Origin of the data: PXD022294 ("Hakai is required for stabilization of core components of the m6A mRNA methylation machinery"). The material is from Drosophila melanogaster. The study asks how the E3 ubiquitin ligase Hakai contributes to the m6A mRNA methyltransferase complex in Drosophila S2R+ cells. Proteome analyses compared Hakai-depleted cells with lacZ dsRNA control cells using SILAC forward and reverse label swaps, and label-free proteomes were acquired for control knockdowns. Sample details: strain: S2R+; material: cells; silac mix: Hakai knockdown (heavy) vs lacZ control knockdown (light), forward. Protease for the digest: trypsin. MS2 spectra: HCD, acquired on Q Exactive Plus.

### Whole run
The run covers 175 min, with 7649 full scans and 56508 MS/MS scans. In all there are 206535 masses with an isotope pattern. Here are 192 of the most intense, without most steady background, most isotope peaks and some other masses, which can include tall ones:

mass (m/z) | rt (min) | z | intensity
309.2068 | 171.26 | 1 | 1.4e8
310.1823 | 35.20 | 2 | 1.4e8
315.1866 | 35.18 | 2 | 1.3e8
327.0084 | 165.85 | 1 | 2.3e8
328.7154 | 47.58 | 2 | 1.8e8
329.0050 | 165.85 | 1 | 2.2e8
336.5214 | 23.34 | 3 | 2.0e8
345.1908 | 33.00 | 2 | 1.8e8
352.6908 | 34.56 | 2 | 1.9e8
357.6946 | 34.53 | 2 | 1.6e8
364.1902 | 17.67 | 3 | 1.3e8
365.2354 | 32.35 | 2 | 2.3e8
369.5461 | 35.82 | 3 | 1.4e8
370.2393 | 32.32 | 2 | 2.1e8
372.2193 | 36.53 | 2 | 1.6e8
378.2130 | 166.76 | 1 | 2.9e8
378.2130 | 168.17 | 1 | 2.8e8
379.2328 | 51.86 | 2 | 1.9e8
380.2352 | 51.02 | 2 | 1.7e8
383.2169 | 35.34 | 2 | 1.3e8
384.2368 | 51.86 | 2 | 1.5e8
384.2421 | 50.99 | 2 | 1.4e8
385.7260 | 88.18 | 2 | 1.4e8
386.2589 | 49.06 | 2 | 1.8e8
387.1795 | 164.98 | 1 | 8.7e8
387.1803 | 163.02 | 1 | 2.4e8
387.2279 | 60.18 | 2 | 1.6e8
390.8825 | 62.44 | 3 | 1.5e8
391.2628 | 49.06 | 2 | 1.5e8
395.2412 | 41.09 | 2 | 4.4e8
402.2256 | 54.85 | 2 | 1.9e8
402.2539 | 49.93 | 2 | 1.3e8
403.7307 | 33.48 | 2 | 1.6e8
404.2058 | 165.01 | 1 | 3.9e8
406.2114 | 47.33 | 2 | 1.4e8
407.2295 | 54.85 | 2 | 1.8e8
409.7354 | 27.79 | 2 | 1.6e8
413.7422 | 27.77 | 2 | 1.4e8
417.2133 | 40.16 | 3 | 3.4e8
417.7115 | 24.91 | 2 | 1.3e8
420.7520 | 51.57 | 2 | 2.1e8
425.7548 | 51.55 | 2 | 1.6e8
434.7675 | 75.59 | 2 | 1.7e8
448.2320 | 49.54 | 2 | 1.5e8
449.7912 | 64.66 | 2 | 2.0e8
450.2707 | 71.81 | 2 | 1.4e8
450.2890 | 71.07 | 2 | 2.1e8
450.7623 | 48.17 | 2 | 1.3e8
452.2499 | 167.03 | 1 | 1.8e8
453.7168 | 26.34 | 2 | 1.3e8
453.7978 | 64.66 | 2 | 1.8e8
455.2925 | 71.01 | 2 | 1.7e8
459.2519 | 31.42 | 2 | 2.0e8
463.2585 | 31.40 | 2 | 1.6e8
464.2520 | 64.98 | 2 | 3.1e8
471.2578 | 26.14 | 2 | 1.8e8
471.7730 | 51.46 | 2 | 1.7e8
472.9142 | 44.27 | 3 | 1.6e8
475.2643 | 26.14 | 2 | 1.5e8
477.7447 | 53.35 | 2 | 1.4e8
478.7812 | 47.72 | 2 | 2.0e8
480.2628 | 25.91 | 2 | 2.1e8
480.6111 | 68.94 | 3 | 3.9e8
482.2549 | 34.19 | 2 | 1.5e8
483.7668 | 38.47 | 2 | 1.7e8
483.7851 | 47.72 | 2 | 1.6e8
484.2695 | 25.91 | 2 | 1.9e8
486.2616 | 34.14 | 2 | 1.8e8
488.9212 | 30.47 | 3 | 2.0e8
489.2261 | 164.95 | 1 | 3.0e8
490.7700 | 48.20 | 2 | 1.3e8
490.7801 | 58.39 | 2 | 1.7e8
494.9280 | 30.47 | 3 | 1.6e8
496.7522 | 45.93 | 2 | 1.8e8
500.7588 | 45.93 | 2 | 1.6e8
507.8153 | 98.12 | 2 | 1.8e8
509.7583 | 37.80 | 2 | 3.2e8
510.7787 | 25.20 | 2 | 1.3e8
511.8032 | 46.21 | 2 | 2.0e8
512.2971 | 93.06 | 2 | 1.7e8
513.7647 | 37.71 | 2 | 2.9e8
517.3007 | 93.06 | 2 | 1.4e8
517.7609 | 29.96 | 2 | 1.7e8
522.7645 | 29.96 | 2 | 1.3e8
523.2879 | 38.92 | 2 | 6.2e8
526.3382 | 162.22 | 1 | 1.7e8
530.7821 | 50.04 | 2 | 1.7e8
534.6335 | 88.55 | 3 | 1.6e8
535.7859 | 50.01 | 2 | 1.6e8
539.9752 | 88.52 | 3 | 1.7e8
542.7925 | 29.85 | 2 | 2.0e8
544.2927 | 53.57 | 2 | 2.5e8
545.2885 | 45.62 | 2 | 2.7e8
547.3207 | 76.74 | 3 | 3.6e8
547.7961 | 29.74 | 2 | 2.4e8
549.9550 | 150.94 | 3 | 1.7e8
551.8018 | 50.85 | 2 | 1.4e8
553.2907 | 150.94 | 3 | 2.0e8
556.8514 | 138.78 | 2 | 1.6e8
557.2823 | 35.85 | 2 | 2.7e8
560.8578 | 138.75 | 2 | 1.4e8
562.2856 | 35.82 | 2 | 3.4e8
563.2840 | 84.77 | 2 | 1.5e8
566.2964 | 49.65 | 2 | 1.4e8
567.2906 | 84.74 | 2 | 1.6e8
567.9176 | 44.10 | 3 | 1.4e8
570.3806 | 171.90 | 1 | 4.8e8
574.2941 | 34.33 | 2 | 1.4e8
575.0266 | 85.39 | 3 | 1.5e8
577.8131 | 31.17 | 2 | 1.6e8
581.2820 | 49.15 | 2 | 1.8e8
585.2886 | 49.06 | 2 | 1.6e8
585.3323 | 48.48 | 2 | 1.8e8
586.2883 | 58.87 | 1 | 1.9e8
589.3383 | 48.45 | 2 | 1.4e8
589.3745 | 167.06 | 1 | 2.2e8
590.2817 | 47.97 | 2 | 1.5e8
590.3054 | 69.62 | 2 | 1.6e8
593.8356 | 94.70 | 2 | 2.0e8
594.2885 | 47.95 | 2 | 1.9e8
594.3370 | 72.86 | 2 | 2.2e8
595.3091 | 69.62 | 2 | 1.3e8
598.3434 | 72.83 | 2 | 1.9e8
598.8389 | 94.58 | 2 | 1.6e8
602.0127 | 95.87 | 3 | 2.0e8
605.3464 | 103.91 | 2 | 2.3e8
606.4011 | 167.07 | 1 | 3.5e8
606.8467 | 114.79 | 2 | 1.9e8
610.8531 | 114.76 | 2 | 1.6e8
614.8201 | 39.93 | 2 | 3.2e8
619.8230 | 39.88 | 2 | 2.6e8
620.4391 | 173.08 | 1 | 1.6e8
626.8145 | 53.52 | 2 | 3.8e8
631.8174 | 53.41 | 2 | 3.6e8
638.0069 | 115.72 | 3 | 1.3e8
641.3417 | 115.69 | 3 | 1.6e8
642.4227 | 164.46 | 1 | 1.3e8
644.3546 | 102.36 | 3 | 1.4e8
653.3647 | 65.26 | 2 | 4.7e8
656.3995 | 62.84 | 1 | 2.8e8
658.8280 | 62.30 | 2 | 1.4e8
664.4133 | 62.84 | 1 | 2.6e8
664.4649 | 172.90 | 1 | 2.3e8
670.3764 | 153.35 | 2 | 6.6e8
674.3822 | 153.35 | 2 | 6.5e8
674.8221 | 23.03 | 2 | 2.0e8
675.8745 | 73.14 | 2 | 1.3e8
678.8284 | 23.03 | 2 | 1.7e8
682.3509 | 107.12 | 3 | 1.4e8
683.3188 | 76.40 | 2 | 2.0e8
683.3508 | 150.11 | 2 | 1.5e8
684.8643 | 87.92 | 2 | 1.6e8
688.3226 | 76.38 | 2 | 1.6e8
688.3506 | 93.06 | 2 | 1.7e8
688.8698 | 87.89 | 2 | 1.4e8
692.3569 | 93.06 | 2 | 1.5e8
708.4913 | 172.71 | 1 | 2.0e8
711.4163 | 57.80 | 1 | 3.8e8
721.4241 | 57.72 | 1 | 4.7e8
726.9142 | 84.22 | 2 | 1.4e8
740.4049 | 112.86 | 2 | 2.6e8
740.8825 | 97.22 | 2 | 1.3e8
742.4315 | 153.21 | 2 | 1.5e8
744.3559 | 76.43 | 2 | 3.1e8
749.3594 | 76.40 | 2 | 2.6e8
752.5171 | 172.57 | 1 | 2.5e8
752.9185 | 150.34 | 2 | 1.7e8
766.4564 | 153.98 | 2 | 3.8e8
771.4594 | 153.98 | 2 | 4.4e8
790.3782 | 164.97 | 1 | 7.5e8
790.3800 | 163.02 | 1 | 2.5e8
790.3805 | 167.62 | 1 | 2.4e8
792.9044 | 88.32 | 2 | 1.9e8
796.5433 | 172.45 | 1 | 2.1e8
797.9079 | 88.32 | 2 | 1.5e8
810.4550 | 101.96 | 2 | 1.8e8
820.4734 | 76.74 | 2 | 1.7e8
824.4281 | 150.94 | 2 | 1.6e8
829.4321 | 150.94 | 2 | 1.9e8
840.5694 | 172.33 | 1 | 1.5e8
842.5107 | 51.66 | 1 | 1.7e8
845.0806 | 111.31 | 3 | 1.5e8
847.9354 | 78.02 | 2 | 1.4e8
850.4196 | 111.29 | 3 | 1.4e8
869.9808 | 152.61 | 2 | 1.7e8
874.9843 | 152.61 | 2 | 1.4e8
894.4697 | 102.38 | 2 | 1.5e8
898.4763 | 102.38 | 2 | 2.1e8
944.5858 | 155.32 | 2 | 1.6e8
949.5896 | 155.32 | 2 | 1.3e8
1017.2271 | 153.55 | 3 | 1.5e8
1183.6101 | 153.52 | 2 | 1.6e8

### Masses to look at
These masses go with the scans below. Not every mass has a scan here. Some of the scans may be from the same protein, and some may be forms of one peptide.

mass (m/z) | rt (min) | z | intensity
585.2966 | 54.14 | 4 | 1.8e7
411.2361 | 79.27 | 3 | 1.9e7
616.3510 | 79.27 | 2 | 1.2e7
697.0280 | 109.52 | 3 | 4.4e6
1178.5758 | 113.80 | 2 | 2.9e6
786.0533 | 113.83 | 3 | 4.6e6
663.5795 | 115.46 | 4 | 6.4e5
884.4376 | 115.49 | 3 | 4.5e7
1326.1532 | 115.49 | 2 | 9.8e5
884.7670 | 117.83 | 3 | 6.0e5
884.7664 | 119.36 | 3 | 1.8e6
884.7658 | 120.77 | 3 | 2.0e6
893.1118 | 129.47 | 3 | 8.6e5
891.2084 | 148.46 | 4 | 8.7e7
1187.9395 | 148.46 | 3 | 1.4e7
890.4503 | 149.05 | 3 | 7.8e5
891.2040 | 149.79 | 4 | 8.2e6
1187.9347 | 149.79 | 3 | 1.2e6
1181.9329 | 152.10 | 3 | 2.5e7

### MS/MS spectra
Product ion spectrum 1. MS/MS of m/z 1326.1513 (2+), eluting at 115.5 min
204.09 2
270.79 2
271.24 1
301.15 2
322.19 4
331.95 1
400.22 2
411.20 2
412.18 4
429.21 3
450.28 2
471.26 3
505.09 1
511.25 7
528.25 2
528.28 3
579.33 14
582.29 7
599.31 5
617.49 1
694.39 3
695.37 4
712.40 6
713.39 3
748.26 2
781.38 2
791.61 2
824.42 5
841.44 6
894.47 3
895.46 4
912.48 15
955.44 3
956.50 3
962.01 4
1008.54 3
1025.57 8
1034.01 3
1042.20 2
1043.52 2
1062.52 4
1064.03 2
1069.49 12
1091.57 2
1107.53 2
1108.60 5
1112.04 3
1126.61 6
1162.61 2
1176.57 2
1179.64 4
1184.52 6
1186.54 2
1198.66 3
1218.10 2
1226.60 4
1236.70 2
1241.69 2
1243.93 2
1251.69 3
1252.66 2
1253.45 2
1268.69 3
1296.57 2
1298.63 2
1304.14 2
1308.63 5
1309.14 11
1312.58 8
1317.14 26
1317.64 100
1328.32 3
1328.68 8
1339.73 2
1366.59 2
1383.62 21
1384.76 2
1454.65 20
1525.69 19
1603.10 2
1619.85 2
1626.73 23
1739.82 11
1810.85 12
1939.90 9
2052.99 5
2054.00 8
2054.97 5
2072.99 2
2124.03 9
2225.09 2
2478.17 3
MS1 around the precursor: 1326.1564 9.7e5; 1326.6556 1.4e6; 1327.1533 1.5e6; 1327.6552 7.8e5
Peak identities:
322.19 → y2
450.28 → y3
579.33 → y4
781.38 → y6
955.44 → y8
1069.49 → y9
1184.52 → y10
1312.58 → y11
1383.62 → y12
1454.65 → y13
1525.69 → y14
1626.73 → y15
1739.82 → y16
1810.85 → y17
1939.90 → y18
2052.99 → y19
2124.03 → y20
1062.52 → y20²⁺
1112.04 → y21²⁺
1226.60 → y23²⁺
301.15 → b3
429.21 → b4
528.28 → b5
599.31 → b6
712.40 → b7
841.44 → b8
912.48 → b9
1025.57 → b10
1126.61 → b11
1268.69 → b13
1339.73 → b14
2072.99 → b21
1366.59 → y12-NH3
411.20 → b4-H2O
412.18 → b4-NH3
511.25 → b5-NH3
582.29 → b6-NH3
694.39 → b7-H2O
695.37 → b7-NH3
824.42 → b8-NH3
894.47 → b9-H2O
895.46 → b9-NH3
1008.54 → b10-NH3
1108.60 → b11-H2O
1179.64 → b12-H2O
2054.97 → b21-H2O
1317.14 → prec-H2O²⁺
1317.64 → prec-NH3²⁺
400.22 → ATQV internal
2054.00 → y19 iso1
Sequence: QATQVALEALTAAAQDNSSSDEKFR
ID confidence: 99%
Source protein: T-complex protein 1 subunit beta (CCT2, Q9W392)

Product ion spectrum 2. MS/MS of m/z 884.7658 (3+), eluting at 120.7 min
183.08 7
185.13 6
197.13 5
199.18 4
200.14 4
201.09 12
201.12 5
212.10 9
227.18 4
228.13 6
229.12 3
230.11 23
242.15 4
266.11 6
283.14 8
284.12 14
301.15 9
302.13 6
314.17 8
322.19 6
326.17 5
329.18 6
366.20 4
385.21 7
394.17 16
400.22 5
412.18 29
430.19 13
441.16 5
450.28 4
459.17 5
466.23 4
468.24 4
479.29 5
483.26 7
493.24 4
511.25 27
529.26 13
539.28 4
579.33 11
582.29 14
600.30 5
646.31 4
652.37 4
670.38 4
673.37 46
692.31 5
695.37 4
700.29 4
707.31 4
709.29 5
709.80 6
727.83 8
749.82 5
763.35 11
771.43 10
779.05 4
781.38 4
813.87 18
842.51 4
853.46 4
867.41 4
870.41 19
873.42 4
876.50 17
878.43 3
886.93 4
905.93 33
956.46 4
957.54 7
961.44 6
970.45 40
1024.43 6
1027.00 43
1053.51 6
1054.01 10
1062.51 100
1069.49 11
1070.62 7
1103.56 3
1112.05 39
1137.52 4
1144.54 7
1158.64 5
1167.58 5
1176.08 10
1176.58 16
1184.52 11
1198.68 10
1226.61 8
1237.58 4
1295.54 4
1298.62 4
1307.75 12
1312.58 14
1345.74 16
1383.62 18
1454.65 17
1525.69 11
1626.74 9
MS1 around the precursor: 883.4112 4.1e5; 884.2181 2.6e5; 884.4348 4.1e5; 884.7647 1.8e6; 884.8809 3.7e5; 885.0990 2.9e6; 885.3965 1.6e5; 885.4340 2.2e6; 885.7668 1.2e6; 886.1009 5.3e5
Against scan 1, the neutral mass is about 0.99 Da heavier. The peaks in common include scan 1's y11, y12, y13, y14, y15, y20²⁺, y21²⁺ and y23²⁺. Shifted by that mass: that scan's b3 to 302.13, b4 to 430.19, b5 to 529.26, b6 to 600.30.
Peak identities:
322.19 → y2
450.28 → y3
579.33 → y4
781.38 → y6
1069.49 → y9
1184.52 → y10
1312.58 → y11
1383.62 → y12
692.31 → y12²⁺
1454.65 → y13
727.83 → y13²⁺
1525.69 → y14
763.35 → y14²⁺
1626.74 → y15
813.87 → y15²⁺
870.41 → y16²⁺
905.93 → y17²⁺
970.45 → y18²⁺
1027.00 → y19²⁺
1062.51 → y20²⁺
1112.05 → y21²⁺
1176.08 → y22²⁺
1226.61 → y23²⁺
201.09 → b2
302.13 → b3
430.19 → b4
529.26 → b5
600.30 → b6
1295.54 → y11-NH3
961.44 → y18-H2O²⁺
1053.51 → y20-H2O²⁺
1054.01 → y20-NH3²⁺
183.08 → b2-H2O
284.12 → b3-H2O
412.18 → b4-H2O
511.25 → b5-H2O
582.29 → b6-H2O
695.37 → b7-H2O
185.13 → AL internal
200.14 → QV-CO internal
212.10 → TQ-H2O internal
228.13 → QV internal
230.11 → TQ internal
283.14 → ATQ-H2O internal
301.15 → ATQ internal
314.17 → ALE internal
329.18 → TQV internal
385.21 → ALEA internal
400.22 → ATQV internal
1176.58 → y22²⁺ iso1
Sequence: Q[+0.9840]ATQVALEALTAAAQDNSSSDEKFR
ID confidence: 99%
Source protein: T-complex protein 1 subunit beta (CCT2, Q9W392)

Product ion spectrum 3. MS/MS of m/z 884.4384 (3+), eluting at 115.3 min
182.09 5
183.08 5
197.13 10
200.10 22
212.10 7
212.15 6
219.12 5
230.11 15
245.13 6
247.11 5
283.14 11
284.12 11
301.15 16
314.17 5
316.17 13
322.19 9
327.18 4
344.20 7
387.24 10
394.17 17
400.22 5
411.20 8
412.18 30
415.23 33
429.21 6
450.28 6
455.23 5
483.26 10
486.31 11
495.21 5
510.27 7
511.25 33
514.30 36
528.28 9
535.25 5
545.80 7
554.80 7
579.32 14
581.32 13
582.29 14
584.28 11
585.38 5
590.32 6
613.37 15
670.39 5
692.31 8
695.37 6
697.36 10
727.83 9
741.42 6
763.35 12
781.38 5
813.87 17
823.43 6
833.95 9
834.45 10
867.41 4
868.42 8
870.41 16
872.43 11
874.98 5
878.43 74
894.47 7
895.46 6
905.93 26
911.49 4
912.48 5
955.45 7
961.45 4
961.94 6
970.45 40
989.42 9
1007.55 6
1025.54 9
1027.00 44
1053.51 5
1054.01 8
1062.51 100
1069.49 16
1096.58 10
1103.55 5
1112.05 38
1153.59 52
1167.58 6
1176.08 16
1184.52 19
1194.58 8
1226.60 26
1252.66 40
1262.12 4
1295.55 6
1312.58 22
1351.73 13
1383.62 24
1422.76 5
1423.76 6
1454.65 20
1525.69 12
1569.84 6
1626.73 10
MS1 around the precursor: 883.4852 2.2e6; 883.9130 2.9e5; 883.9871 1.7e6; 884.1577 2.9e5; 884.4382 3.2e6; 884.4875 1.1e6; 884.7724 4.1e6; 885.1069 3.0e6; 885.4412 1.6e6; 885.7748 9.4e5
The same neutral mass as scan 1, at another charge and at about the same time. Shared peaks include that scan's y11, y12, y13, y14, y15, y20²⁺, y21²⁺ and y23²⁺.
Peak identities:
322.19 → y2
450.28 → y3
579.32 → y4
781.38 → y6
868.42 → y7
955.45 → y8
1069.49 → y9
535.25 → y9²⁺
1184.52 → y10
1312.58 → y11
1383.62 → y12
692.31 → y12²⁺
1454.65 → y13
727.83 → y13²⁺
1525.69 → y14
763.35 → y14²⁺
1626.73 → y15
813.87 → y15²⁺
870.41 → y16²⁺
905.93 → y17²⁺
970.45 → y18²⁺
1027.00 → y19²⁺
1062.51 → y20²⁺
1112.05 → y21²⁺
1176.08 → y22²⁺
1226.60 → y23²⁺
1262.12 → y24²⁺
200.10 → b2
301.15 → b3
429.21 → b4
528.28 → b5
912.48 → b9
1295.55 → y11-NH3
961.45 → y18-H2O²⁺
961.94 → y18-NH3²⁺
1053.51 → y20-H2O²⁺
1054.01 → y20-NH3²⁺
182.09 → b2-H2O
183.08 → b2-NH3
283.14 → b3-H2O
284.12 → b3-NH3
411.20 → b4-H2O
412.18 → b4-NH3
510.27 → b5-H2O
511.25 → b5-NH3
582.29 → b6-NH3
695.37 → b7-NH3
823.43 → b8-H2O
894.47 → b9-H2O
895.46 → b9-NH3
1007.55 → b10-H2O
878.43 → prec-H2O³⁺
212.10 → TQ-H2O internal
230.11 → TQ internal
314.17 → ALE internal
400.22 → ATQV internal
Sequence: QATQVALEALTAAAQDNSSSDEKFR
ID confidence: 99%
Source protein: T-complex protein 1 subunit beta (CCT2, Q9W392)

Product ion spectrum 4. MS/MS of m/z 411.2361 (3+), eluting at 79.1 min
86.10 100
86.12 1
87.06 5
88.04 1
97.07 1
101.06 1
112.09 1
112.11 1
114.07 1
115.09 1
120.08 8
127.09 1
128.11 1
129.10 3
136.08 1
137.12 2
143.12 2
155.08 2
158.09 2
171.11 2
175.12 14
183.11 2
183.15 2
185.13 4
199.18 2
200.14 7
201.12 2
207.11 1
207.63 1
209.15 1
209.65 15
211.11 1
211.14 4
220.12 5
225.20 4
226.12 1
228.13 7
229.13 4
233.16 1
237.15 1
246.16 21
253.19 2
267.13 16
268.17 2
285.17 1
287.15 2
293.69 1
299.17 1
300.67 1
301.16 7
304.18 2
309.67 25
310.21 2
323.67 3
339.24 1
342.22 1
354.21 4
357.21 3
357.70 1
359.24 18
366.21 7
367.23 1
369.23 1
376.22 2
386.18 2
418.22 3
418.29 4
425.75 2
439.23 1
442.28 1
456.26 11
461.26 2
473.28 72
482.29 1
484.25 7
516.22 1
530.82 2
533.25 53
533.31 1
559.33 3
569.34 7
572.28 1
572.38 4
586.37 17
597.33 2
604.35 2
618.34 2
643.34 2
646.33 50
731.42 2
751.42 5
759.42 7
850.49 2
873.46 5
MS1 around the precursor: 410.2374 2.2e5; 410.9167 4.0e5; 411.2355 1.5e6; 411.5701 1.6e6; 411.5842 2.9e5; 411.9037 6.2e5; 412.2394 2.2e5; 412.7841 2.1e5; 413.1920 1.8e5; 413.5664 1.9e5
Peak identities:
175.12 → y1
246.16 → y2
359.24 → y3
473.28 → y4
237.15 → y4²⁺
586.37 → y5
293.69 → y5²⁺
304.18 → b2
418.22 → b3
533.25 → b4
267.13 → b4²⁺
646.33 → b5
323.67 → b5²⁺
759.42 → b6
873.46 → b7
158.09 → y1-NH3
229.13 → y2-NH3
342.22 → y3-NH3
456.26 → y4-NH3
569.34 → y5-NH3
285.17 → y5-NH3²⁺
287.15 → b2-NH3
516.22 → b4-NH3
618.34 → a5
731.42 → a6
185.13 → IA internal
200.14 → LN-CO internal
228.13 → LN internal
299.17 → NIA internal
386.18 → RND internal
86.10 → immonium L/I
87.06 → immonium N
88.04 → immonium D
112.09 → immonium R-NH3
120.08 → immonium F
Sequence: FRNDLLNIAR
ID confidence: 99%
Source protein: T-complex protein 1 subunit beta (CCT2, Q9W392)

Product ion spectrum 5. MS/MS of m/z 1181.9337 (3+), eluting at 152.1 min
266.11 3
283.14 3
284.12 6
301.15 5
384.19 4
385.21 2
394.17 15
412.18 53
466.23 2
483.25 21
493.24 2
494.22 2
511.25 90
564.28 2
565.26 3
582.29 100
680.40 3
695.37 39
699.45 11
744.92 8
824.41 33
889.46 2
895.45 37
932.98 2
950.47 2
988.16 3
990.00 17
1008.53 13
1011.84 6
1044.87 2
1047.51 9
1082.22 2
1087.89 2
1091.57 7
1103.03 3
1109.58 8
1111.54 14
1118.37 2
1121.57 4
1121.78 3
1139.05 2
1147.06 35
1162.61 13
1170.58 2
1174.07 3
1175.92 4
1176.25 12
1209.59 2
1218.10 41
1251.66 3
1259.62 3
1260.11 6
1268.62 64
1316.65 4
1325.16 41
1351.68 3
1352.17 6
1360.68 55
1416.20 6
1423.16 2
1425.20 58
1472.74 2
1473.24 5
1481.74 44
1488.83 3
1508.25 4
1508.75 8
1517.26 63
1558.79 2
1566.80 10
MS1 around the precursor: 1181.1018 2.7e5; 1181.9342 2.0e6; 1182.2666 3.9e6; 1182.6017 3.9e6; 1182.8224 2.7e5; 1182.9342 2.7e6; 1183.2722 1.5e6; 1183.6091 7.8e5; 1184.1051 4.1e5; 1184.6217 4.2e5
Peak identities:
699.45 → y6
680.40 → y11²⁺
1488.83 → y12
744.92 → y12²⁺
889.46 → y15²⁺
932.98 → y16²⁺
990.00 → y17²⁺
1047.51 → y18²⁺
1111.54 → y19²⁺
1147.06 → y20²⁺
1218.10 → y22²⁺
1268.62 → y23²⁺
1325.16 → y24²⁺
1360.68 → y25²⁺
1425.20 → y26²⁺
1481.74 → y27²⁺
1517.26 → y28²⁺
1566.80 → y29²⁺
284.12 → b3
412.18 → b4
511.25 → b5
582.29 → b6
695.37 → b7
824.41 → b8
895.45 → b9
1008.53 → b10
1109.58 → b11
1251.66 → b13
1423.16 → b27²⁺
1103.03 → y19-NH3²⁺
1174.07 → y21-NH3²⁺
1209.59 → y22-NH3²⁺
1259.62 → y23-H2O²⁺
1260.11 → y23-NH3²⁺
1316.65 → y24-NH3²⁺
1351.68 → y25-H2O²⁺
1352.17 → y25-NH3²⁺
1416.20 → y26-H2O²⁺
1472.74 → y27-H2O²⁺
1473.24 → y27-NH3²⁺
1508.25 → y28-H2O²⁺
1508.75 → y28-NH3²⁺
266.11 → b3-H2O
394.17 → b4-H2O
493.24 → b5-H2O
494.22 → b5-NH3
564.28 → b6-H2O
565.26 → b6-NH3
1091.57 → b11-H2O
1162.61 → b12-H2O
384.19 → a4
483.25 → a5
1175.92 → prec-H2O³⁺
1176.25 → prec-NH3³⁺
283.14 → ATQ-H2O internal
301.15 → ATQ internal
385.21 → ALEA internal
Sequence: [-17.0265]-QATQVALEALTAAAQDNSSSDEKFRNDLLNIAR
ID confidence: 99%
Source protein: T-complex protein 1 subunit beta (CCT2, Q9W392)

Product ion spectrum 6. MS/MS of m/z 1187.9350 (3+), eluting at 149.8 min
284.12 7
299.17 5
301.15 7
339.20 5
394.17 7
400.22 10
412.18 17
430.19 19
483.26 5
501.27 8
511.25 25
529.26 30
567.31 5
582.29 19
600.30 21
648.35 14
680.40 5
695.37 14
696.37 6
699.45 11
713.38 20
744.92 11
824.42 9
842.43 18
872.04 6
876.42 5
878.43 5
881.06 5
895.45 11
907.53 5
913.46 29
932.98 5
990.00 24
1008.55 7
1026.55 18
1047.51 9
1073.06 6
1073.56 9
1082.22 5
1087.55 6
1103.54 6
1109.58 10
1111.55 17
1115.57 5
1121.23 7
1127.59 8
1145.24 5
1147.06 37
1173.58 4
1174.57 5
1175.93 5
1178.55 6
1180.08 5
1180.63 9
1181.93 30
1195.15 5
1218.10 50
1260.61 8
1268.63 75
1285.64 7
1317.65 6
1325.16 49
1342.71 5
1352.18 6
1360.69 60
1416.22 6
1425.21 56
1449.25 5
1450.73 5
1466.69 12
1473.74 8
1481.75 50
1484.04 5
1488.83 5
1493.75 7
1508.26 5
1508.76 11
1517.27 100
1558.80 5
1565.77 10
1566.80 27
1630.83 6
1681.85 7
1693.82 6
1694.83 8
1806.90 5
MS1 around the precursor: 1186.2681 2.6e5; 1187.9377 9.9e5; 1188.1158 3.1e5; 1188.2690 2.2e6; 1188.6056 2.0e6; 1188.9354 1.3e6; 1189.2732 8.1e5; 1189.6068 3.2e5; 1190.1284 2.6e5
Compared with scan 2, the neutral mass is about 909.51 Da heavier. The peaks in common include scan 2's b4, b5 and b6. Moved by the same mass, divided by the ion's charge: that scan's y4 to 1488.83 (y12 here), y12²⁺ to 1147.06 (y20²⁺ here), y14²⁺ to 1218.10 (y22²⁺ here), y15²⁺ to 1268.63 (y23²⁺ here), y16²⁺ to 1325.16 (y24²⁺ here).
Peak identities:
699.45 → y6
680.40 → y11²⁺
1488.83 → y12
744.92 → y12²⁺
932.98 → y16²⁺
990.00 → y17²⁺
1047.51 → y18²⁺
1111.55 → y19²⁺
1147.06 → y20²⁺
1218.10 → y22²⁺
1268.63 → y23²⁺
1325.16 → y24²⁺
1360.69 → y25²⁺
1425.21 → y26²⁺
1481.75 → y27²⁺
1517.27 → y28²⁺
1566.80 → y29²⁺
1630.83 → y30²⁺
1087.55 → y30³⁺
1121.23 → y31³⁺
430.19 → b4
529.26 → b5
600.30 → b6
713.38 → b7
842.43 → b8
913.46 → b9
1026.55 → b10
1127.59 → b11
1173.58 → y21-H2O²⁺
1352.18 → y25-NH3²⁺
1508.26 → y28-H2O²⁺
1508.76 → y28-NH3²⁺
284.12 → b3-H2O
412.18 → b4-H2O
511.25 → b5-H2O
582.29 → b6-H2O
695.37 → b7-H2O
824.42 → b8-H2O
895.45 → b9-H2O
1008.55 → b10-H2O
1109.58 → b11-H2O
1565.77 → b16-H2O
501.27 → a5
1181.93 → prec-H2O³⁺
299.17 → QVA internal
301.15 → ATQ internal
400.22 → ATQV internal
Sequence: Q[+0.9840]ATQVALEALTAAAQDNSSSDEKFRNDLLNIAR
ID confidence: 95%
Source protein: T-complex protein 1 subunit beta (CCT2, Q9W392)

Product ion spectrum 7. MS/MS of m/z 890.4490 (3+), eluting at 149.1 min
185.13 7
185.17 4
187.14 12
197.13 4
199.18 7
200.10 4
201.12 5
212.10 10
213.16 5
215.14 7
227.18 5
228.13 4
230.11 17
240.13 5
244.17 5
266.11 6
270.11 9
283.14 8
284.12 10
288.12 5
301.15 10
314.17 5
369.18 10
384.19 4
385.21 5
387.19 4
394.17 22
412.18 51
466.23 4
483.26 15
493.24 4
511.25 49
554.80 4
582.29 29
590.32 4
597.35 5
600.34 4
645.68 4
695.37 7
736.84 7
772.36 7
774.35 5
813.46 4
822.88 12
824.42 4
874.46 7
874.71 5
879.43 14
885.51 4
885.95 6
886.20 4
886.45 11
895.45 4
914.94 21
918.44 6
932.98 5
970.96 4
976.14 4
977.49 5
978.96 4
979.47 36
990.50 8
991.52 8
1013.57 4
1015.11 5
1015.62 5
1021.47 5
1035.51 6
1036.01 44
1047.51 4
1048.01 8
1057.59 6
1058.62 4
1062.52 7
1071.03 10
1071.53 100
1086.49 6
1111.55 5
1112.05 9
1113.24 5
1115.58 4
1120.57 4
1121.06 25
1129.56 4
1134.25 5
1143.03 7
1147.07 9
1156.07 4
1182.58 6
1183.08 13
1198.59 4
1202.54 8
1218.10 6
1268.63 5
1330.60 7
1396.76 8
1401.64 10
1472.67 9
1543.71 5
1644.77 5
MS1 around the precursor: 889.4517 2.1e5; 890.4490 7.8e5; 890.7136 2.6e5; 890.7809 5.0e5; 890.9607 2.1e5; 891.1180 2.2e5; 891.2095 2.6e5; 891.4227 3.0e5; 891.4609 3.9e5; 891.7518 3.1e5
Relative to scan 3, the neutral mass is about 18.03 Da heavier. The peaks in common include scan 3's b2 and b3. Moved by the same mass: scan 3's y4 to 597.35, y7 to 886.45, y10 to 1202.54, y11 to 1330.60, y12 to 1401.64.
Peak identities:
185.13 → y1
597.35 → y4
886.45 → y7
1202.54 → y10
1330.60 → y11
1401.64 → y12
1472.67 → y13
736.84 → y13²⁺
1543.71 → y14
772.36 → y14²⁺
1644.77 → y15
822.88 → y15²⁺
879.43 → y16²⁺
914.94 → y17²⁺
979.47 → y18²⁺
1036.01 → y19²⁺
1071.53 → y20²⁺
1121.06 → y21²⁺
200.10 → b2
301.15 → b3
1062.52 → y20-H2O²⁺
283.14 → b3-H2O
284.12 → b3-NH3
412.18 → b4-NH3
511.25 → b5-NH3
582.29 → b6-NH3
695.37 → b7-NH3
824.42 → b8-NH3
895.45 → b9-NH3
187.14 → LT-CO internal
197.13 → LT-H2O internal
212.10 → TQ-H2O internal
215.14 → LT internal
228.13 → QV internal
230.11 → TQ internal
314.17 → ALE internal
385.21 → ALEA internal
Sequence: QATQVALEALTAAAQDNSSSDEK[+8.0142]FR[+10.0083]
ID confidence: 99%
Source protein: T-complex protein 1 subunit beta (CCT2, Q9W392)

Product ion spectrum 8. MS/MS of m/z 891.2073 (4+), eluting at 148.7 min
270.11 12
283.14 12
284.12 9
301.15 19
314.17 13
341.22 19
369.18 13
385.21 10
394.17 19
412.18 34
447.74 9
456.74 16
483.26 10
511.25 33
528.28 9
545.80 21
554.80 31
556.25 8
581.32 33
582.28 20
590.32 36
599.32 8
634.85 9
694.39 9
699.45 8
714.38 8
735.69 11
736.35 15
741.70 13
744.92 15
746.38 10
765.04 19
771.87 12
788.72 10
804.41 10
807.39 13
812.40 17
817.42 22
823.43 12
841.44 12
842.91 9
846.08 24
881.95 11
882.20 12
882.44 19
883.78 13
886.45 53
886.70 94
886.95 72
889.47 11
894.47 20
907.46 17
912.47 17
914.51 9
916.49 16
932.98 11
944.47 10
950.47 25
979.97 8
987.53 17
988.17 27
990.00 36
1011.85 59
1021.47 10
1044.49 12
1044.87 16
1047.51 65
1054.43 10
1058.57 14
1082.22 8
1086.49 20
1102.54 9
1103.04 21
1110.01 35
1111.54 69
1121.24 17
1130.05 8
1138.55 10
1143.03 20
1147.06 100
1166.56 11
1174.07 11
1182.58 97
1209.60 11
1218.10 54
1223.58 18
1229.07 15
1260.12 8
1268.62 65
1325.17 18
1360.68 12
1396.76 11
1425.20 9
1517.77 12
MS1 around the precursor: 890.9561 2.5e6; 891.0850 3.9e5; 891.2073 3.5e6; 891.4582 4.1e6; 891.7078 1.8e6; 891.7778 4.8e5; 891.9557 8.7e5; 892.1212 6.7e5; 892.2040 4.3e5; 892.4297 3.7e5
Peak identities:
699.45 → y6
744.92 → y12²⁺
889.47 → y15²⁺
932.98 → y16²⁺
990.00 → y17²⁺
1047.51 → y18²⁺
1111.54 → y19²⁺
1147.06 → y20²⁺
765.04 → y20³⁺
1182.58 → y21²⁺
788.72 → y21³⁺
1218.10 → y22²⁺
812.40 → y22³⁺
1268.62 → y23²⁺
846.08 → y23³⁺
1325.17 → y24²⁺
883.78 → y24³⁺
1360.68 → y25²⁺
907.46 → y25³⁺
1425.20 → y26²⁺
950.47 → y26³⁺
988.17 → y27³⁺
1011.85 → y28³⁺
1044.87 → y29³⁺
1121.24 → y31³⁺
301.15 → b3
528.28 → b5
841.44 → b8
912.47 → b9
1102.54 → y19-H2O²⁺
1103.04 → y19-NH3²⁺
1138.55 → y20-NH3²⁺
1174.07 → y21-NH3²⁺
1209.60 → y22-NH3²⁺
1260.12 → y23-NH3²⁺
283.14 → b3-H2O
284.12 → b3-NH3
412.18 → b4-NH3
511.25 → b5-NH3
582.28 → b6-NH3
694.39 → b7-H2O
823.43 → b8-H2O
894.47 → b9-H2O
886.45 → prec-H2O⁴⁺
886.70 → prec-NH3⁴⁺
314.17 → ALE internal
341.22 → LLN internal
385.21 → ALEA internal
886.95 → prec-NH3⁴⁺ iso1
Sequence: QATQVALEALTAAAQDNSSSDEKFRNDLLNIAR via the M+1 peak
ID confidence: 99%
Source protein: T-complex protein 1 subunit beta (CCT2, Q9W392)

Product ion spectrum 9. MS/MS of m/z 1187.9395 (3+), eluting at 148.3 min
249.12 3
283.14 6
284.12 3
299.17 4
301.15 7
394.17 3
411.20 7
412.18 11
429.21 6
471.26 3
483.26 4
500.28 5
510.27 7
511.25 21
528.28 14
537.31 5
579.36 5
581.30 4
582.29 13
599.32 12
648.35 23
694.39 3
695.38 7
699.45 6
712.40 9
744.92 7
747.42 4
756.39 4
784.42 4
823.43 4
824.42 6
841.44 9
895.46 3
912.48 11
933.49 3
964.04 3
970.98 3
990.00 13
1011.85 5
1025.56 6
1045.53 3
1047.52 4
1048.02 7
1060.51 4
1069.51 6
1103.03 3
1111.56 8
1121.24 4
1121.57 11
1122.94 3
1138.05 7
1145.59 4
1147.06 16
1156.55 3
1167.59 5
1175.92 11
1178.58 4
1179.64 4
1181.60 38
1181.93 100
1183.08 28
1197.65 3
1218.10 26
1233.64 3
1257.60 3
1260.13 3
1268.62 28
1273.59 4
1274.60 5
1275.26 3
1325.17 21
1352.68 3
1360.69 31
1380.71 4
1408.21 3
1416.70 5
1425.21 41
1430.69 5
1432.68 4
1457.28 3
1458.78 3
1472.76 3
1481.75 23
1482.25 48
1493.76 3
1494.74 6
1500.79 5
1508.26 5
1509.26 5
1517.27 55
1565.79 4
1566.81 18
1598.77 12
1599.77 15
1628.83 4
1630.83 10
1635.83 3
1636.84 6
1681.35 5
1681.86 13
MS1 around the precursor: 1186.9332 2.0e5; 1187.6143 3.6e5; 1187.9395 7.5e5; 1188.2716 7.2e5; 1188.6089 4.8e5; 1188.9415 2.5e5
Peak identities:
699.45 → y6
744.92 → y12²⁺
990.00 → y17²⁺
1047.52 → y18²⁺
1111.56 → y19²⁺
1147.06 → y20²⁺
1218.10 → y22²⁺
1268.62 → y23²⁺
1325.17 → y24²⁺
1360.69 → y25²⁺
1425.21 → y26²⁺
1481.75 → y27²⁺
1517.27 → y28²⁺
1566.81 → y29²⁺
1630.83 → y30²⁺
1681.35 → y31²⁺
1121.24 → y31³⁺
301.15 → b3
429.21 → b4
528.28 → b5
599.32 → b6
712.40 → b7
841.44 → b8
912.48 → b9
1025.56 → b10
1197.65 → b12
1103.03 → y19-NH3²⁺
1138.05 → y20-H2O²⁺
1416.70 → y26-NH3²⁺
1472.76 → y27-H2O²⁺
1508.26 → y28-H2O²⁺
283.14 → b3-H2O
284.12 → b3-NH3
411.20 → b4-H2O
412.18 → b4-NH3
510.27 → b5-H2O
511.25 → b5-NH3
581.30 → b6-H2O
582.29 → b6-NH3
694.39 → b7-H2O
695.38 → b7-NH3
823.43 → b8-H2O
824.42 → b8-NH3
895.46 → b9-NH3
1179.64 → b12-H2O
1565.79 → b16-NH3
1156.55 → b23-H2O²⁺
500.28 → a5
1181.60 → prec-H2O³⁺
1181.93 → prec-NH3³⁺
299.17 → QVA internal
1048.02 → y18²⁺ iso1
1121.57 → y31³⁺ iso1
1482.25 → y27²⁺ iso1
1681.86 → y31²⁺ iso1
Sequence: QATQVALEALTAAAQDNSSSDEKFRNDLLNIAR via the M+1 peak
ID confidence: 99%
Source protein: T-complex protein 1 subunit beta (CCT2, Q9W392)

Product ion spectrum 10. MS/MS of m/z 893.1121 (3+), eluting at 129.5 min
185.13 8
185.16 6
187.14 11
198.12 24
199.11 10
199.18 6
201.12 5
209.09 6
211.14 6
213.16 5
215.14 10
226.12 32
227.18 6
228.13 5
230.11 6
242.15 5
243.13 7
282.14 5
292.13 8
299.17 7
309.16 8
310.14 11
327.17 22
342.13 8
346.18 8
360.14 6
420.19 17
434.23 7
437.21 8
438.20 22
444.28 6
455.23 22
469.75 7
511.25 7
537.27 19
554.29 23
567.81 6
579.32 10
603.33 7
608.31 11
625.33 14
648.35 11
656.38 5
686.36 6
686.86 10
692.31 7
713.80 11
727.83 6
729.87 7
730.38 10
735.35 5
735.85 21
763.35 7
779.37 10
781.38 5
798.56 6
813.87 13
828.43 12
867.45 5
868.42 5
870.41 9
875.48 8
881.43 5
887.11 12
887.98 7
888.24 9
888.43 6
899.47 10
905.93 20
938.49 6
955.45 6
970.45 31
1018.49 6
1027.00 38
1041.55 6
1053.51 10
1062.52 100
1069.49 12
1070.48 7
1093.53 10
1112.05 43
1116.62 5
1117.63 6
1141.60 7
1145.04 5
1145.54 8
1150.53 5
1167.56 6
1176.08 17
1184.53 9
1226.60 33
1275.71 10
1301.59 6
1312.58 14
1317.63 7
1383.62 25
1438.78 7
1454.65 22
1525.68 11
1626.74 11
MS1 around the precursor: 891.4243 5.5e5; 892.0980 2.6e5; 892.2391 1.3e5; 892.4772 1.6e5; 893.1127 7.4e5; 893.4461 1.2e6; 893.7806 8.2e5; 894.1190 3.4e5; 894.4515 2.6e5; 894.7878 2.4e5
Compared with scan 3, the neutral mass is about 26.02 Da heavier. Recurring here: scan 3's y16²⁺, y17²⁺, y18²⁺, y19²⁺, y20²⁺, y21²⁺, y22²⁺ and y23²⁺. Shifted by that mass: scan 3's b2 to 226.12, b3 to 327.17, b4 to 455.23, b5 to 554.29, b9 to 938.49.
Peak identities:
579.32 → y4
781.38 → y6
868.42 → y7
955.45 → y8
1069.49 → y9
1184.53 → y10
1312.58 → y11
1383.62 → y12
692.31 → y12²⁺
1454.65 → y13
727.83 → y13²⁺
1525.68 → y14
763.35 → y14²⁺
1626.74 → y15
813.87 → y15²⁺
870.41 → y16²⁺
905.93 → y17²⁺
970.45 → y18²⁺
1027.00 → y19²⁺
1062.52 → y20²⁺
1112.05 → y21²⁺
1176.08 → y22²⁺
1226.60 → y23²⁺
226.12 → b2
327.17 → b3
455.23 → b4
554.29 → b5
625.33 → b6
867.45 → b8
938.49 → b9
1018.49 → y19-NH3²⁺
1053.51 → y20-H2O²⁺
1167.56 → y22-NH3²⁺
209.09 → b2-NH3
309.16 → b3-H2O
310.14 → b3-NH3
437.21 → b4-H2O
438.20 → b4-NH3
537.27 → b5-NH3
608.31 → b6-NH3
198.12 → a2
299.17 → a3
887.11 → prec-H2O³⁺
185.13 → AL internal
187.14 → LT-CO internal
215.14 → LT internal
228.13 → QV internal
230.11 → TQ internal
243.13 → LE internal
Sequence: [+26.0157]-QATQVALEALTAAAQDNSSSDEKFR
ID confidence: 90%
Source protein: T-complex protein 1 subunit beta (CCT2, Q9W392)

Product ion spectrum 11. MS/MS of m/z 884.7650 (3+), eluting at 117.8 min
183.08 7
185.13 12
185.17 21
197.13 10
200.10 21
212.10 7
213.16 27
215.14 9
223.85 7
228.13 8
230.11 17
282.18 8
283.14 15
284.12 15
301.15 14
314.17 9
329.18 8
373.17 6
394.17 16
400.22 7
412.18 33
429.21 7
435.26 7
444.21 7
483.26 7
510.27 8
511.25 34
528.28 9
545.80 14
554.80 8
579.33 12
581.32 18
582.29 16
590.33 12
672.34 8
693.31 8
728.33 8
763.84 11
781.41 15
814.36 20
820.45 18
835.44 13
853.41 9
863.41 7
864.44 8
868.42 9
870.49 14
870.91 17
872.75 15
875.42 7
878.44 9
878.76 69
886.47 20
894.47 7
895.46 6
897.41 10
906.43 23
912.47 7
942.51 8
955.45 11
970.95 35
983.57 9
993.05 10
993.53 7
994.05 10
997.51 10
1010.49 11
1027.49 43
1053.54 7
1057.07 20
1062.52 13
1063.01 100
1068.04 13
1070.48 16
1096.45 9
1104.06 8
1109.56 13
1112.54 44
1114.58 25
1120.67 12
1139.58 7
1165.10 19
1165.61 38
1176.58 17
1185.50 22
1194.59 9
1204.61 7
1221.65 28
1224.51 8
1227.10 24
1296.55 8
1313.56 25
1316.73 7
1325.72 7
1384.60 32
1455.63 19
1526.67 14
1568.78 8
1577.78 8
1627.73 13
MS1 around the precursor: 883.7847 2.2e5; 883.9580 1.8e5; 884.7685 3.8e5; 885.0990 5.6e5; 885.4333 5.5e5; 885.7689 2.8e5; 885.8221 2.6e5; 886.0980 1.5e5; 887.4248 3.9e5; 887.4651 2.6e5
Relative to scan 3, the neutral mass is about 0.98 Da heavier. Shared peaks include that scan's b2, b3, b4, b5, b9, y4, y7 and y8. Moved by the same mass: that scan's y9 to 1070.48, y10 to 1185.50, y11 to 1313.56, y12 to 1384.60, y13 to 1455.63.
Peak identities:
579.33 → y4
868.42 → y7
955.45 → y8
1070.48 → y9
1185.50 → y10
1313.56 → y11
1384.60 → y12
1455.63 → y13
728.33 → y13²⁺
1526.67 → y14
763.84 → y14²⁺
1627.73 → y15
814.36 → y15²⁺
870.91 → y16²⁺
906.43 → y17²⁺
970.95 → y18²⁺
1027.49 → y19²⁺
1063.01 → y20²⁺
1112.54 → y21²⁺
1176.58 → y22²⁺
1227.10 → y23²⁺
200.10 → b2
301.15 → b3
429.21 → b4
528.28 → b5
912.47 → b9
1296.55 → y11-NH3
183.08 → b2-NH3
283.14 → b3-H2O
284.12 → b3-NH3
412.18 → b4-NH3
510.27 → b5-H2O
511.25 → b5-NH3
582.29 → b6-NH3
894.47 → b9-H2O
895.46 → b9-NH3
878.76 → prec-H2O³⁺
185.13 → AL internal
197.13 → LT-H2O internal
212.10 → TQ-H2O internal
215.14 → LT internal
228.13 → QV internal
230.11 → TQ internal
314.17 → ALE internal
329.18 → TQV internal
373.17 → DEK internal
400.22 → ATQV internal
Sequence: QATQVALEALTAAAQDN[+0.9840]SSSDEKFR
ID confidence: 99%
Source protein: T-complex protein 1 subunit beta (CCT2, Q9W392)

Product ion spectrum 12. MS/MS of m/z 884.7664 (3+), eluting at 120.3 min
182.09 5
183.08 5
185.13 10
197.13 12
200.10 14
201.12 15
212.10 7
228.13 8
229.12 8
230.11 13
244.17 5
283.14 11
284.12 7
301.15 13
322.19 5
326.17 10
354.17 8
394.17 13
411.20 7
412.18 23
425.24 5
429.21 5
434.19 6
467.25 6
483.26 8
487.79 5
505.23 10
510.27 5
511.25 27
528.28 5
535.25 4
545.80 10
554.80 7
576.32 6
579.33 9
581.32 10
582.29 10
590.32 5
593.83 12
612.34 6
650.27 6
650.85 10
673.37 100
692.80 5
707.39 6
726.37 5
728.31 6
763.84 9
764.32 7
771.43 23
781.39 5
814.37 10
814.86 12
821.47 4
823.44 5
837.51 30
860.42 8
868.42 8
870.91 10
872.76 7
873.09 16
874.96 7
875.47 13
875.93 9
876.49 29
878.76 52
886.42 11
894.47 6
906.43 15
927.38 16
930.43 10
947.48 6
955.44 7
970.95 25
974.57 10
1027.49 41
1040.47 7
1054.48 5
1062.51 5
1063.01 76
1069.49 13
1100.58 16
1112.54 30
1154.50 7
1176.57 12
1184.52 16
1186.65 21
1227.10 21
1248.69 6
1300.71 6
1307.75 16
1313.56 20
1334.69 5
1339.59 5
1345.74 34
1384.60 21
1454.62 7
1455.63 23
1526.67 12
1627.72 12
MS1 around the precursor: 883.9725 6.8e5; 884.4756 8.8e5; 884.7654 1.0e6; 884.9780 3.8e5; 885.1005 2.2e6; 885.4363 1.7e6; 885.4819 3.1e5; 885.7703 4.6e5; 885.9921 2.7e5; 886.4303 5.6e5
The same precursor as scan 2 and at about the same time. A modification may sit on another residue here, which would move the fragments between the two sites. Recurring here: scan 2's y2, y4, y6, y9 and y10.
Peak identities:
322.19 → y2
579.33 → y4
781.39 → y6
868.42 → y7
955.44 → y8
1069.49 → y9
535.25 → y9²⁺
1184.52 → y10
1313.56 → y11
1384.60 → y12
692.80 → y12²⁺
1455.63 → y13
728.31 → y13²⁺
1526.67 → y14
763.84 → y14²⁺
1627.72 → y15
814.37 → y15²⁺
870.91 → y16²⁺
906.43 → y17²⁺
970.95 → y18²⁺
1027.49 → y19²⁺
1063.01 → y20²⁺
1112.54 → y21²⁺
1176.57 → y22²⁺
1227.10 → y23²⁺
200.10 → b2
301.15 → b3
429.21 → b4
528.28 → b5
182.09 → b2-H2O
183.08 → b2-NH3
283.14 → b3-H2O
284.12 → b3-NH3
411.20 → b4-H2O
412.18 → b4-NH3
510.27 → b5-H2O
511.25 → b5-NH3
582.29 → b6-NH3
823.44 → b8-H2O
894.47 → b9-H2O
878.76 → prec-H2O³⁺
185.13 → AL internal
212.10 → TQ-H2O internal
228.13 → QV internal
230.11 → TQ internal
814.86 → y15²⁺ iso1
Sequence: QATQVALEALTAAAQ[+0.9840]DNSSSDEKFR
ID confidence: 99%
Source protein: T-complex protein 1 subunit beta (CCT2, Q9W392)

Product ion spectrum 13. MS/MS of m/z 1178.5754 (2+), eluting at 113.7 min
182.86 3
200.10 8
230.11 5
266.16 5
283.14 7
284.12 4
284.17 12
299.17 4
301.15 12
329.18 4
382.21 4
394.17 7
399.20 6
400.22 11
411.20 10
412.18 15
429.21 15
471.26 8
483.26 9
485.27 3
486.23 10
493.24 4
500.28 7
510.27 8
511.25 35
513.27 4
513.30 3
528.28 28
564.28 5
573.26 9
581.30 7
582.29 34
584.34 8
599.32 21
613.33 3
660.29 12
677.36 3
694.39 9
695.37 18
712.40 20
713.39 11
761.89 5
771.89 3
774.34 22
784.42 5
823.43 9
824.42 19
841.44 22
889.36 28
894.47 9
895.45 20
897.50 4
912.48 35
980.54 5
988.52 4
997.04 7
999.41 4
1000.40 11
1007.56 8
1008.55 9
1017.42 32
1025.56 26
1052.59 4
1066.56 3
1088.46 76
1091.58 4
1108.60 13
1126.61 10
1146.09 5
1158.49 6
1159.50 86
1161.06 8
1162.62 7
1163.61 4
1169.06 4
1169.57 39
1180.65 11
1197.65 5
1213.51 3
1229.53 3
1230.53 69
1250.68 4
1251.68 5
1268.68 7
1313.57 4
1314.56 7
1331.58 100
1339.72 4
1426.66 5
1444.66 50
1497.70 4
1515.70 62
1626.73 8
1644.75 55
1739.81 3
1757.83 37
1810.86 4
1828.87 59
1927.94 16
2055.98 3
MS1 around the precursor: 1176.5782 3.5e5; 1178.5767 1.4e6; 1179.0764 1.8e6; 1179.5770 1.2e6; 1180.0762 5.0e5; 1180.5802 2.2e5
Relative to scan 1, this peptide measures about 295.15 Da lighter. Recurring here: scan 1's b6, b7, b8, b9, b10, b11, b13 and b14. Shifted by that mass: scan 1's y4 to 284.17 (y2 here), y6 to 486.23 (y4 here), y8 to 660.29 (y6 here), y9 to 774.34 (y7 here), y10 to 889.36 (y8 here).
Peak identities:
284.17 → y2
399.20 → y3
486.23 → y4
573.26 → y5
660.29 → y6
774.34 → y7
889.36 → y8
1017.42 → y9
1088.46 → y10
1159.50 → y11
1230.53 → y12
1331.58 → y13
1444.66 → y14
1515.70 → y15
1644.75 → y16
1757.83 → y17
1828.87 → y18
1927.94 → y19
2055.98 → y20
200.10 → b2
301.15 → b3
429.21 → b4
528.28 → b5
599.32 → b6
712.40 → b7
841.44 → b8
912.48 → b9
1025.56 → b10
1126.61 → b11
1197.65 → b12
1268.68 → b13
1339.72 → b14
266.16 → y2-H2O
999.41 → y9-H2O
1000.40 → y9-NH3
1213.51 → y12-NH3
1313.57 → y13-H2O
1314.56 → y13-NH3
1426.66 → y14-H2O
1497.70 → y15-H2O
1626.73 → y16-H2O
1739.81 → y17-H2O
1810.86 → y18-H2O
283.14 → b3-H2O
284.12 → b3-NH3
411.20 → b4-H2O
412.18 → b4-NH3
510.27 → b5-H2O
511.25 → b5-NH3
581.30 → b6-H2O
582.29 → b6-NH3
694.39 → b7-H2O
695.37 → b7-NH3
823.43 → b8-H2O
824.42 → b8-NH3
894.47 → b9-H2O
895.45 → b9-NH3
1007.56 → b10-H2O
1108.60 → b11-H2O
1250.68 → b13-H2O
500.28 → a5
1169.57 → prec-H2O²⁺
230.11 → TQ internal
299.17 → QVA internal
329.18 → TQV internal
400.22 → ATQV internal
1008.55 → b10-H2O iso1
1251.68 → b13-H2O iso1
Sequence: QATQVALEALTAAAQDNSSSDEK[+8.0142]
ID confidence: 99%
Source protein: T-complex protein 1 subunit beta (CCT2, Q9W392)

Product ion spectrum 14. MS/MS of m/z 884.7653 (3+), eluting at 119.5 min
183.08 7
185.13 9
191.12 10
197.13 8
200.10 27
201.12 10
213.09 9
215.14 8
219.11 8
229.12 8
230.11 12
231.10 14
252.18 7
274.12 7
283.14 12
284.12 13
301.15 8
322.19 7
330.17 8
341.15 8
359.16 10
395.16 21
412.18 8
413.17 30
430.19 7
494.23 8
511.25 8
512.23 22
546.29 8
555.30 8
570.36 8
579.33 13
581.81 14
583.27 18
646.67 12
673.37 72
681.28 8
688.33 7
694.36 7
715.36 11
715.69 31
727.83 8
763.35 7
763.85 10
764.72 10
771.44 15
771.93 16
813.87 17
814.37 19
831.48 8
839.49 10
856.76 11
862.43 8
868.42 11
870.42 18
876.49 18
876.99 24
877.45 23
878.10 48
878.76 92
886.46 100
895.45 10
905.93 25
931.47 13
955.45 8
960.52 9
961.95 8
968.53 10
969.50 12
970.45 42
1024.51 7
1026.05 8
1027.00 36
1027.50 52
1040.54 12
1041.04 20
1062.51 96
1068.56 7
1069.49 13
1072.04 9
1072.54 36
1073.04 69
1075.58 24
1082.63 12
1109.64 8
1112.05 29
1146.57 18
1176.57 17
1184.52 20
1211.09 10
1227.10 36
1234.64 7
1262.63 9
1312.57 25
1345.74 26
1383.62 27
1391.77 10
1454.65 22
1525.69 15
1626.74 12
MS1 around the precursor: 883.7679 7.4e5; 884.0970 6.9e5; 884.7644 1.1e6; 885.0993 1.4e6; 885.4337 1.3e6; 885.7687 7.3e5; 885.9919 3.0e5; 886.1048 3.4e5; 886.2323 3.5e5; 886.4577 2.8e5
The same precursor as scan 11, but 2 min later. A modification may sit on another residue here, which would move the fragments between the two sites. The peaks in common include scan 11's b2, b3, y4, y7, y8, y22²⁺ and y23²⁺.
Peak identities:
322.19 → y2
579.33 → y4
868.42 → y7
955.45 → y8
1069.49 → y9
1184.52 → y10
1312.57 → y11
1383.62 → y12
1454.65 → y13
727.83 → y13²⁺
1525.69 → y14
763.35 → y14²⁺
1626.74 → y15
813.87 → y15²⁺
870.42 → y16²⁺
905.93 → y17²⁺
970.45 → y18²⁺
1027.00 → y19²⁺
1062.51 → y20²⁺
1112.05 → y21²⁺
1176.57 → y22²⁺
1227.10 → y23²⁺
200.10 → b2
301.15 → b3
430.19 → b4
961.95 → y18-NH3²⁺
183.08 → b2-NH3
283.14 → b3-H2O
284.12 → b3-NH3
412.18 → b4-H2O
413.17 → b4-NH3
511.25 → b5-H2O
512.23 → b5-NH3
583.27 → b6-NH3
895.45 → b9-H2O
878.76 → prec-H2O³⁺
185.13 → AL internal
197.13 → LT-H2O internal
201.12 → Q[+0.9840]V-CO internal
213.09 → TQ[+0.9840]-H2O internal
215.14 → LT internal
229.12 → Q[+0.9840]V internal
231.10 → TQ[+0.9840] internal
330.17 → TQ[+0.9840]V internal
763.85 → y14²⁺ iso1
814.37 → y15²⁺ iso1
1027.50 → y19²⁺ iso1
Sequence: QATQ[+0.9840]VALEALTAAAQDNSSSDEKFR
ID confidence: 99%
Source protein: T-complex protein 1 subunit beta (CCT2, Q9W392)

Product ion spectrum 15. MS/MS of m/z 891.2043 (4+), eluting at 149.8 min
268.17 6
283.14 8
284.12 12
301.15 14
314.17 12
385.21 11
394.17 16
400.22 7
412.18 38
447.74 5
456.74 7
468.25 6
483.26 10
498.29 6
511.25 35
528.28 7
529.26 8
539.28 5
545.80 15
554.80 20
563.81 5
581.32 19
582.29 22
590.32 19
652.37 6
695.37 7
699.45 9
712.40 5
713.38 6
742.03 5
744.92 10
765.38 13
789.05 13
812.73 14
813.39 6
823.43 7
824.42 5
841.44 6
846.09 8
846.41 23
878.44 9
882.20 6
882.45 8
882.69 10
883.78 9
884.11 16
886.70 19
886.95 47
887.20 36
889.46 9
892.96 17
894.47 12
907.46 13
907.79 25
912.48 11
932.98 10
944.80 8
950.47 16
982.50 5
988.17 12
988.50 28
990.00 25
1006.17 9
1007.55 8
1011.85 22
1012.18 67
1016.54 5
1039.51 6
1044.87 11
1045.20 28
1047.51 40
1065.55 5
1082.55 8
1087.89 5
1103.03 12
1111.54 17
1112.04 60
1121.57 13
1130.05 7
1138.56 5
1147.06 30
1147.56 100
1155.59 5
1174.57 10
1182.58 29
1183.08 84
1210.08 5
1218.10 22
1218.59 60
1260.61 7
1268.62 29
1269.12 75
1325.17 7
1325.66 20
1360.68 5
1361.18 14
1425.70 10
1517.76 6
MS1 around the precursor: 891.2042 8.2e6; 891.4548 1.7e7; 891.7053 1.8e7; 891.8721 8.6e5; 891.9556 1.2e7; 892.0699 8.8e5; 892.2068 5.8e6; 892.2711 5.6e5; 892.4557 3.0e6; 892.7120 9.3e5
Same neutral mass as scan 6, in a different charge state and at about the same time. A modification may sit on another residue here, which would move the fragments between the two sites. The peaks in common include that scan's y6, y12²⁺, y16²⁺, y17²⁺ and y18²⁺.
Peak identities:
699.45 → y6
744.92 → y12²⁺
889.46 → y15²⁺
932.98 → y16²⁺
990.00 → y17²⁺
1047.51 → y18²⁺
1112.04 → y19²⁺
1147.56 → y20²⁺
765.38 → y20³⁺
1183.08 → y21²⁺
789.05 → y21³⁺
1218.59 → y22²⁺
812.73 → y22³⁺
1269.12 → y23²⁺
846.41 → y23³⁺
1325.66 → y24²⁺
884.11 → y24³⁺
1361.18 → y25²⁺
907.79 → y25³⁺
1425.70 → y26²⁺
988.50 → y27³⁺
1517.76 → y28²⁺
1012.18 → y28³⁺
1045.20 → y29³⁺
1087.89 → y30³⁺
1121.57 → y31³⁺
301.15 → b3
528.28 → b5
712.40 → b7
841.44 → b8
912.48 → b9
1103.03 → y19-H2O²⁺
1138.56 → y20-H2O²⁺
1174.57 → y21-NH3²⁺
1210.08 → y22-NH3²⁺
1260.61 → y23-NH3²⁺
283.14 → b3-H2O
284.12 → b3-NH3
412.18 → b4-NH3
511.25 → b5-NH3
582.29 → b6-NH3
695.37 → b7-NH3
823.43 → b8-H2O
824.42 → b8-NH3
894.47 → b9-H2O
1007.55 → b10-H2O
886.70 → prec-H2O⁴⁺
886.95 → prec-NH3⁴⁺
314.17 → ALE internal
385.21 → ALEA internal
400.22 → ATQV internal
887.20 → prec-NH3⁴⁺ iso1
Sequence: QATQVALEALTAAAQ[+0.9840]DNSSSDEKFRNDLLNIAR
ID confidence: 95%
Source protein: T-complex protein 1 subunit beta (CCT2, Q9W392)

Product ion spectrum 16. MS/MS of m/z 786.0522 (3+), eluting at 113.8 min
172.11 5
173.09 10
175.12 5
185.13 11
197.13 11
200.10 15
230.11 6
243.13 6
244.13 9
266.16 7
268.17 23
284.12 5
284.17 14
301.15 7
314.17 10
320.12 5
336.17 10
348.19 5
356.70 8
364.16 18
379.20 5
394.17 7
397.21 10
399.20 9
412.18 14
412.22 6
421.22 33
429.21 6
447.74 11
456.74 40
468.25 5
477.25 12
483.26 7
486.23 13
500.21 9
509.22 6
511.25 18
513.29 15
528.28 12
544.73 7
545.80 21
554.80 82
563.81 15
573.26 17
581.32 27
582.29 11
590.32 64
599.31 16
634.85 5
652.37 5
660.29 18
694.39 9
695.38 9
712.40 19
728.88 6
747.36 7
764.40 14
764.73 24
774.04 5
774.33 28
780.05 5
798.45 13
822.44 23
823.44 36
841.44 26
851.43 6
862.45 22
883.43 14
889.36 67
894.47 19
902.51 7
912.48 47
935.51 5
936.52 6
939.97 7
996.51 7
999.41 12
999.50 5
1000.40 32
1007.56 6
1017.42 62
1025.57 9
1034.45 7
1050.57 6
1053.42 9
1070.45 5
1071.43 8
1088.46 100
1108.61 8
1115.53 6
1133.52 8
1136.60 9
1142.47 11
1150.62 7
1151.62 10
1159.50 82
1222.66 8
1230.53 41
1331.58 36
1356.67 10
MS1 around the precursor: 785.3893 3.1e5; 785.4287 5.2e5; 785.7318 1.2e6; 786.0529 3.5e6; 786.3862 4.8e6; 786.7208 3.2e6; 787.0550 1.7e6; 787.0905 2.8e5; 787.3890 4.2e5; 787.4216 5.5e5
The same neutral mass as scan 13, in a different charge state and at about the same time. Recurring here: scan 13's y6, y7, y8, y9, y10, y11, y12 and y13.
Peak identities:
284.17 → y2
399.20 → y3
486.23 → y4
573.26 → y5
660.29 → y6
774.33 → y7
889.36 → y8
1017.42 → y9
509.22 → y9²⁺
1088.46 → y10
544.73 → y10²⁺
1159.50 → y11
1230.53 → y12
1331.58 → y13
200.10 → b2
301.15 → b3
429.21 → b4
528.28 → b5
599.31 → b6
712.40 → b7
841.44 → b8
912.48 → b9
1025.57 → b10
266.16 → y2-H2O
999.41 → y9-H2O
1000.40 → y9-NH3
500.21 → y9-H2O²⁺
1070.45 → y10-H2O
1071.43 → y10-NH3
1142.47 → y11-NH3
284.12 → b3-NH3
412.18 → b4-NH3
511.25 → b5-NH3
582.29 → b6-NH3
694.39 → b7-H2O
695.38 → b7-NH3
823.44 → b8-H2O
894.47 → b9-H2O
1007.56 → b10-H2O
1108.61 → b11-H2O
172.11 → a2
173.09 → AT internal
185.13 → AL internal
230.11 → TQ internal
243.13 → LE internal
244.13 → TAA internal
314.17 → ALE internal
Sequence: QATQVALEALTAAAQDNSSSDEK[+8.0142]
ID confidence: 99%
Source protein: T-complex protein 1 subunit beta (CCT2, Q9W392)

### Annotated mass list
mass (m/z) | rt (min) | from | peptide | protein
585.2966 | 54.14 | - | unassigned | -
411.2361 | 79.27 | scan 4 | FRNDLLNIAR | CCT2
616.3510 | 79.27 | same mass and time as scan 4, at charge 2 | FRNDLLNIAR | CCT2
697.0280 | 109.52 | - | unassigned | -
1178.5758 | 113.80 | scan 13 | QATQVALEALTAAAQDNSSSDEK[+8.0142] | CCT2
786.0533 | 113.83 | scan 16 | QATQVALEALTAAAQDNSSSDEK[+8.0142] | CCT2
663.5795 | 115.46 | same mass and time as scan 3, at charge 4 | QATQVALEALTAAAQDNSSSDEKFR | CCT2
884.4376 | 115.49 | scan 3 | QATQVALEALTAAAQDNSSSDEKFR | CCT2
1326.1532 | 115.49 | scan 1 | QATQVALEALTAAAQDNSSSDEKFR | CCT2
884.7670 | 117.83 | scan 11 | QATQVALEALTAAAQDN[+0.9840]SSSDEKFR | CCT2
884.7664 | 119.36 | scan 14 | QATQ[+0.9840]VALEALTAAAQDNSSSDEKFR | CCT2
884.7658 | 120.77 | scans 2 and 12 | Q[+0.9840]ATQVALEALTAAAQDNSSSDEKFR | CCT2
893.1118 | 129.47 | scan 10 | [+26.0157]-QATQVALEALTAAAQDNSSSDEKFR | CCT2
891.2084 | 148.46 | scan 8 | QATQVALEALTAAAQDNSSSDEKFRNDLLNIAR via the M+1 peak | CCT2
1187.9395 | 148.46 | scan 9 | QATQVALEALTAAAQDNSSSDEKFRNDLLNIAR via the M+1 peak | CCT2
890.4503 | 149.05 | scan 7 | QATQVALEALTAAAQDNSSSDEK[+8.0142]FR[+10.0083] | CCT2
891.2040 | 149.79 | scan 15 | QATQVALEALTAAAQ[+0.9840]DNSSSDEKFRNDLLNIAR | CCT2
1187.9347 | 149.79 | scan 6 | Q[+0.9840]ATQVALEALTAAAQDNSSSDEKFRNDLLNIAR | CCT2
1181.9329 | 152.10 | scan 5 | [-17.0265]-QATQVALEALTAAAQDNSSSDEKFRNDLLNIAR | CCT2

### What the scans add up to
- Scans 1, 2, 3, 4, 5, 6, 7, 8, 9, 10, 11, 12, 13, 14, 15 and 16: 4 peptides of T-complex protein 1 subunit beta (CCT2, Q9W392). These scans cover residues 132-164 of its 535 residues.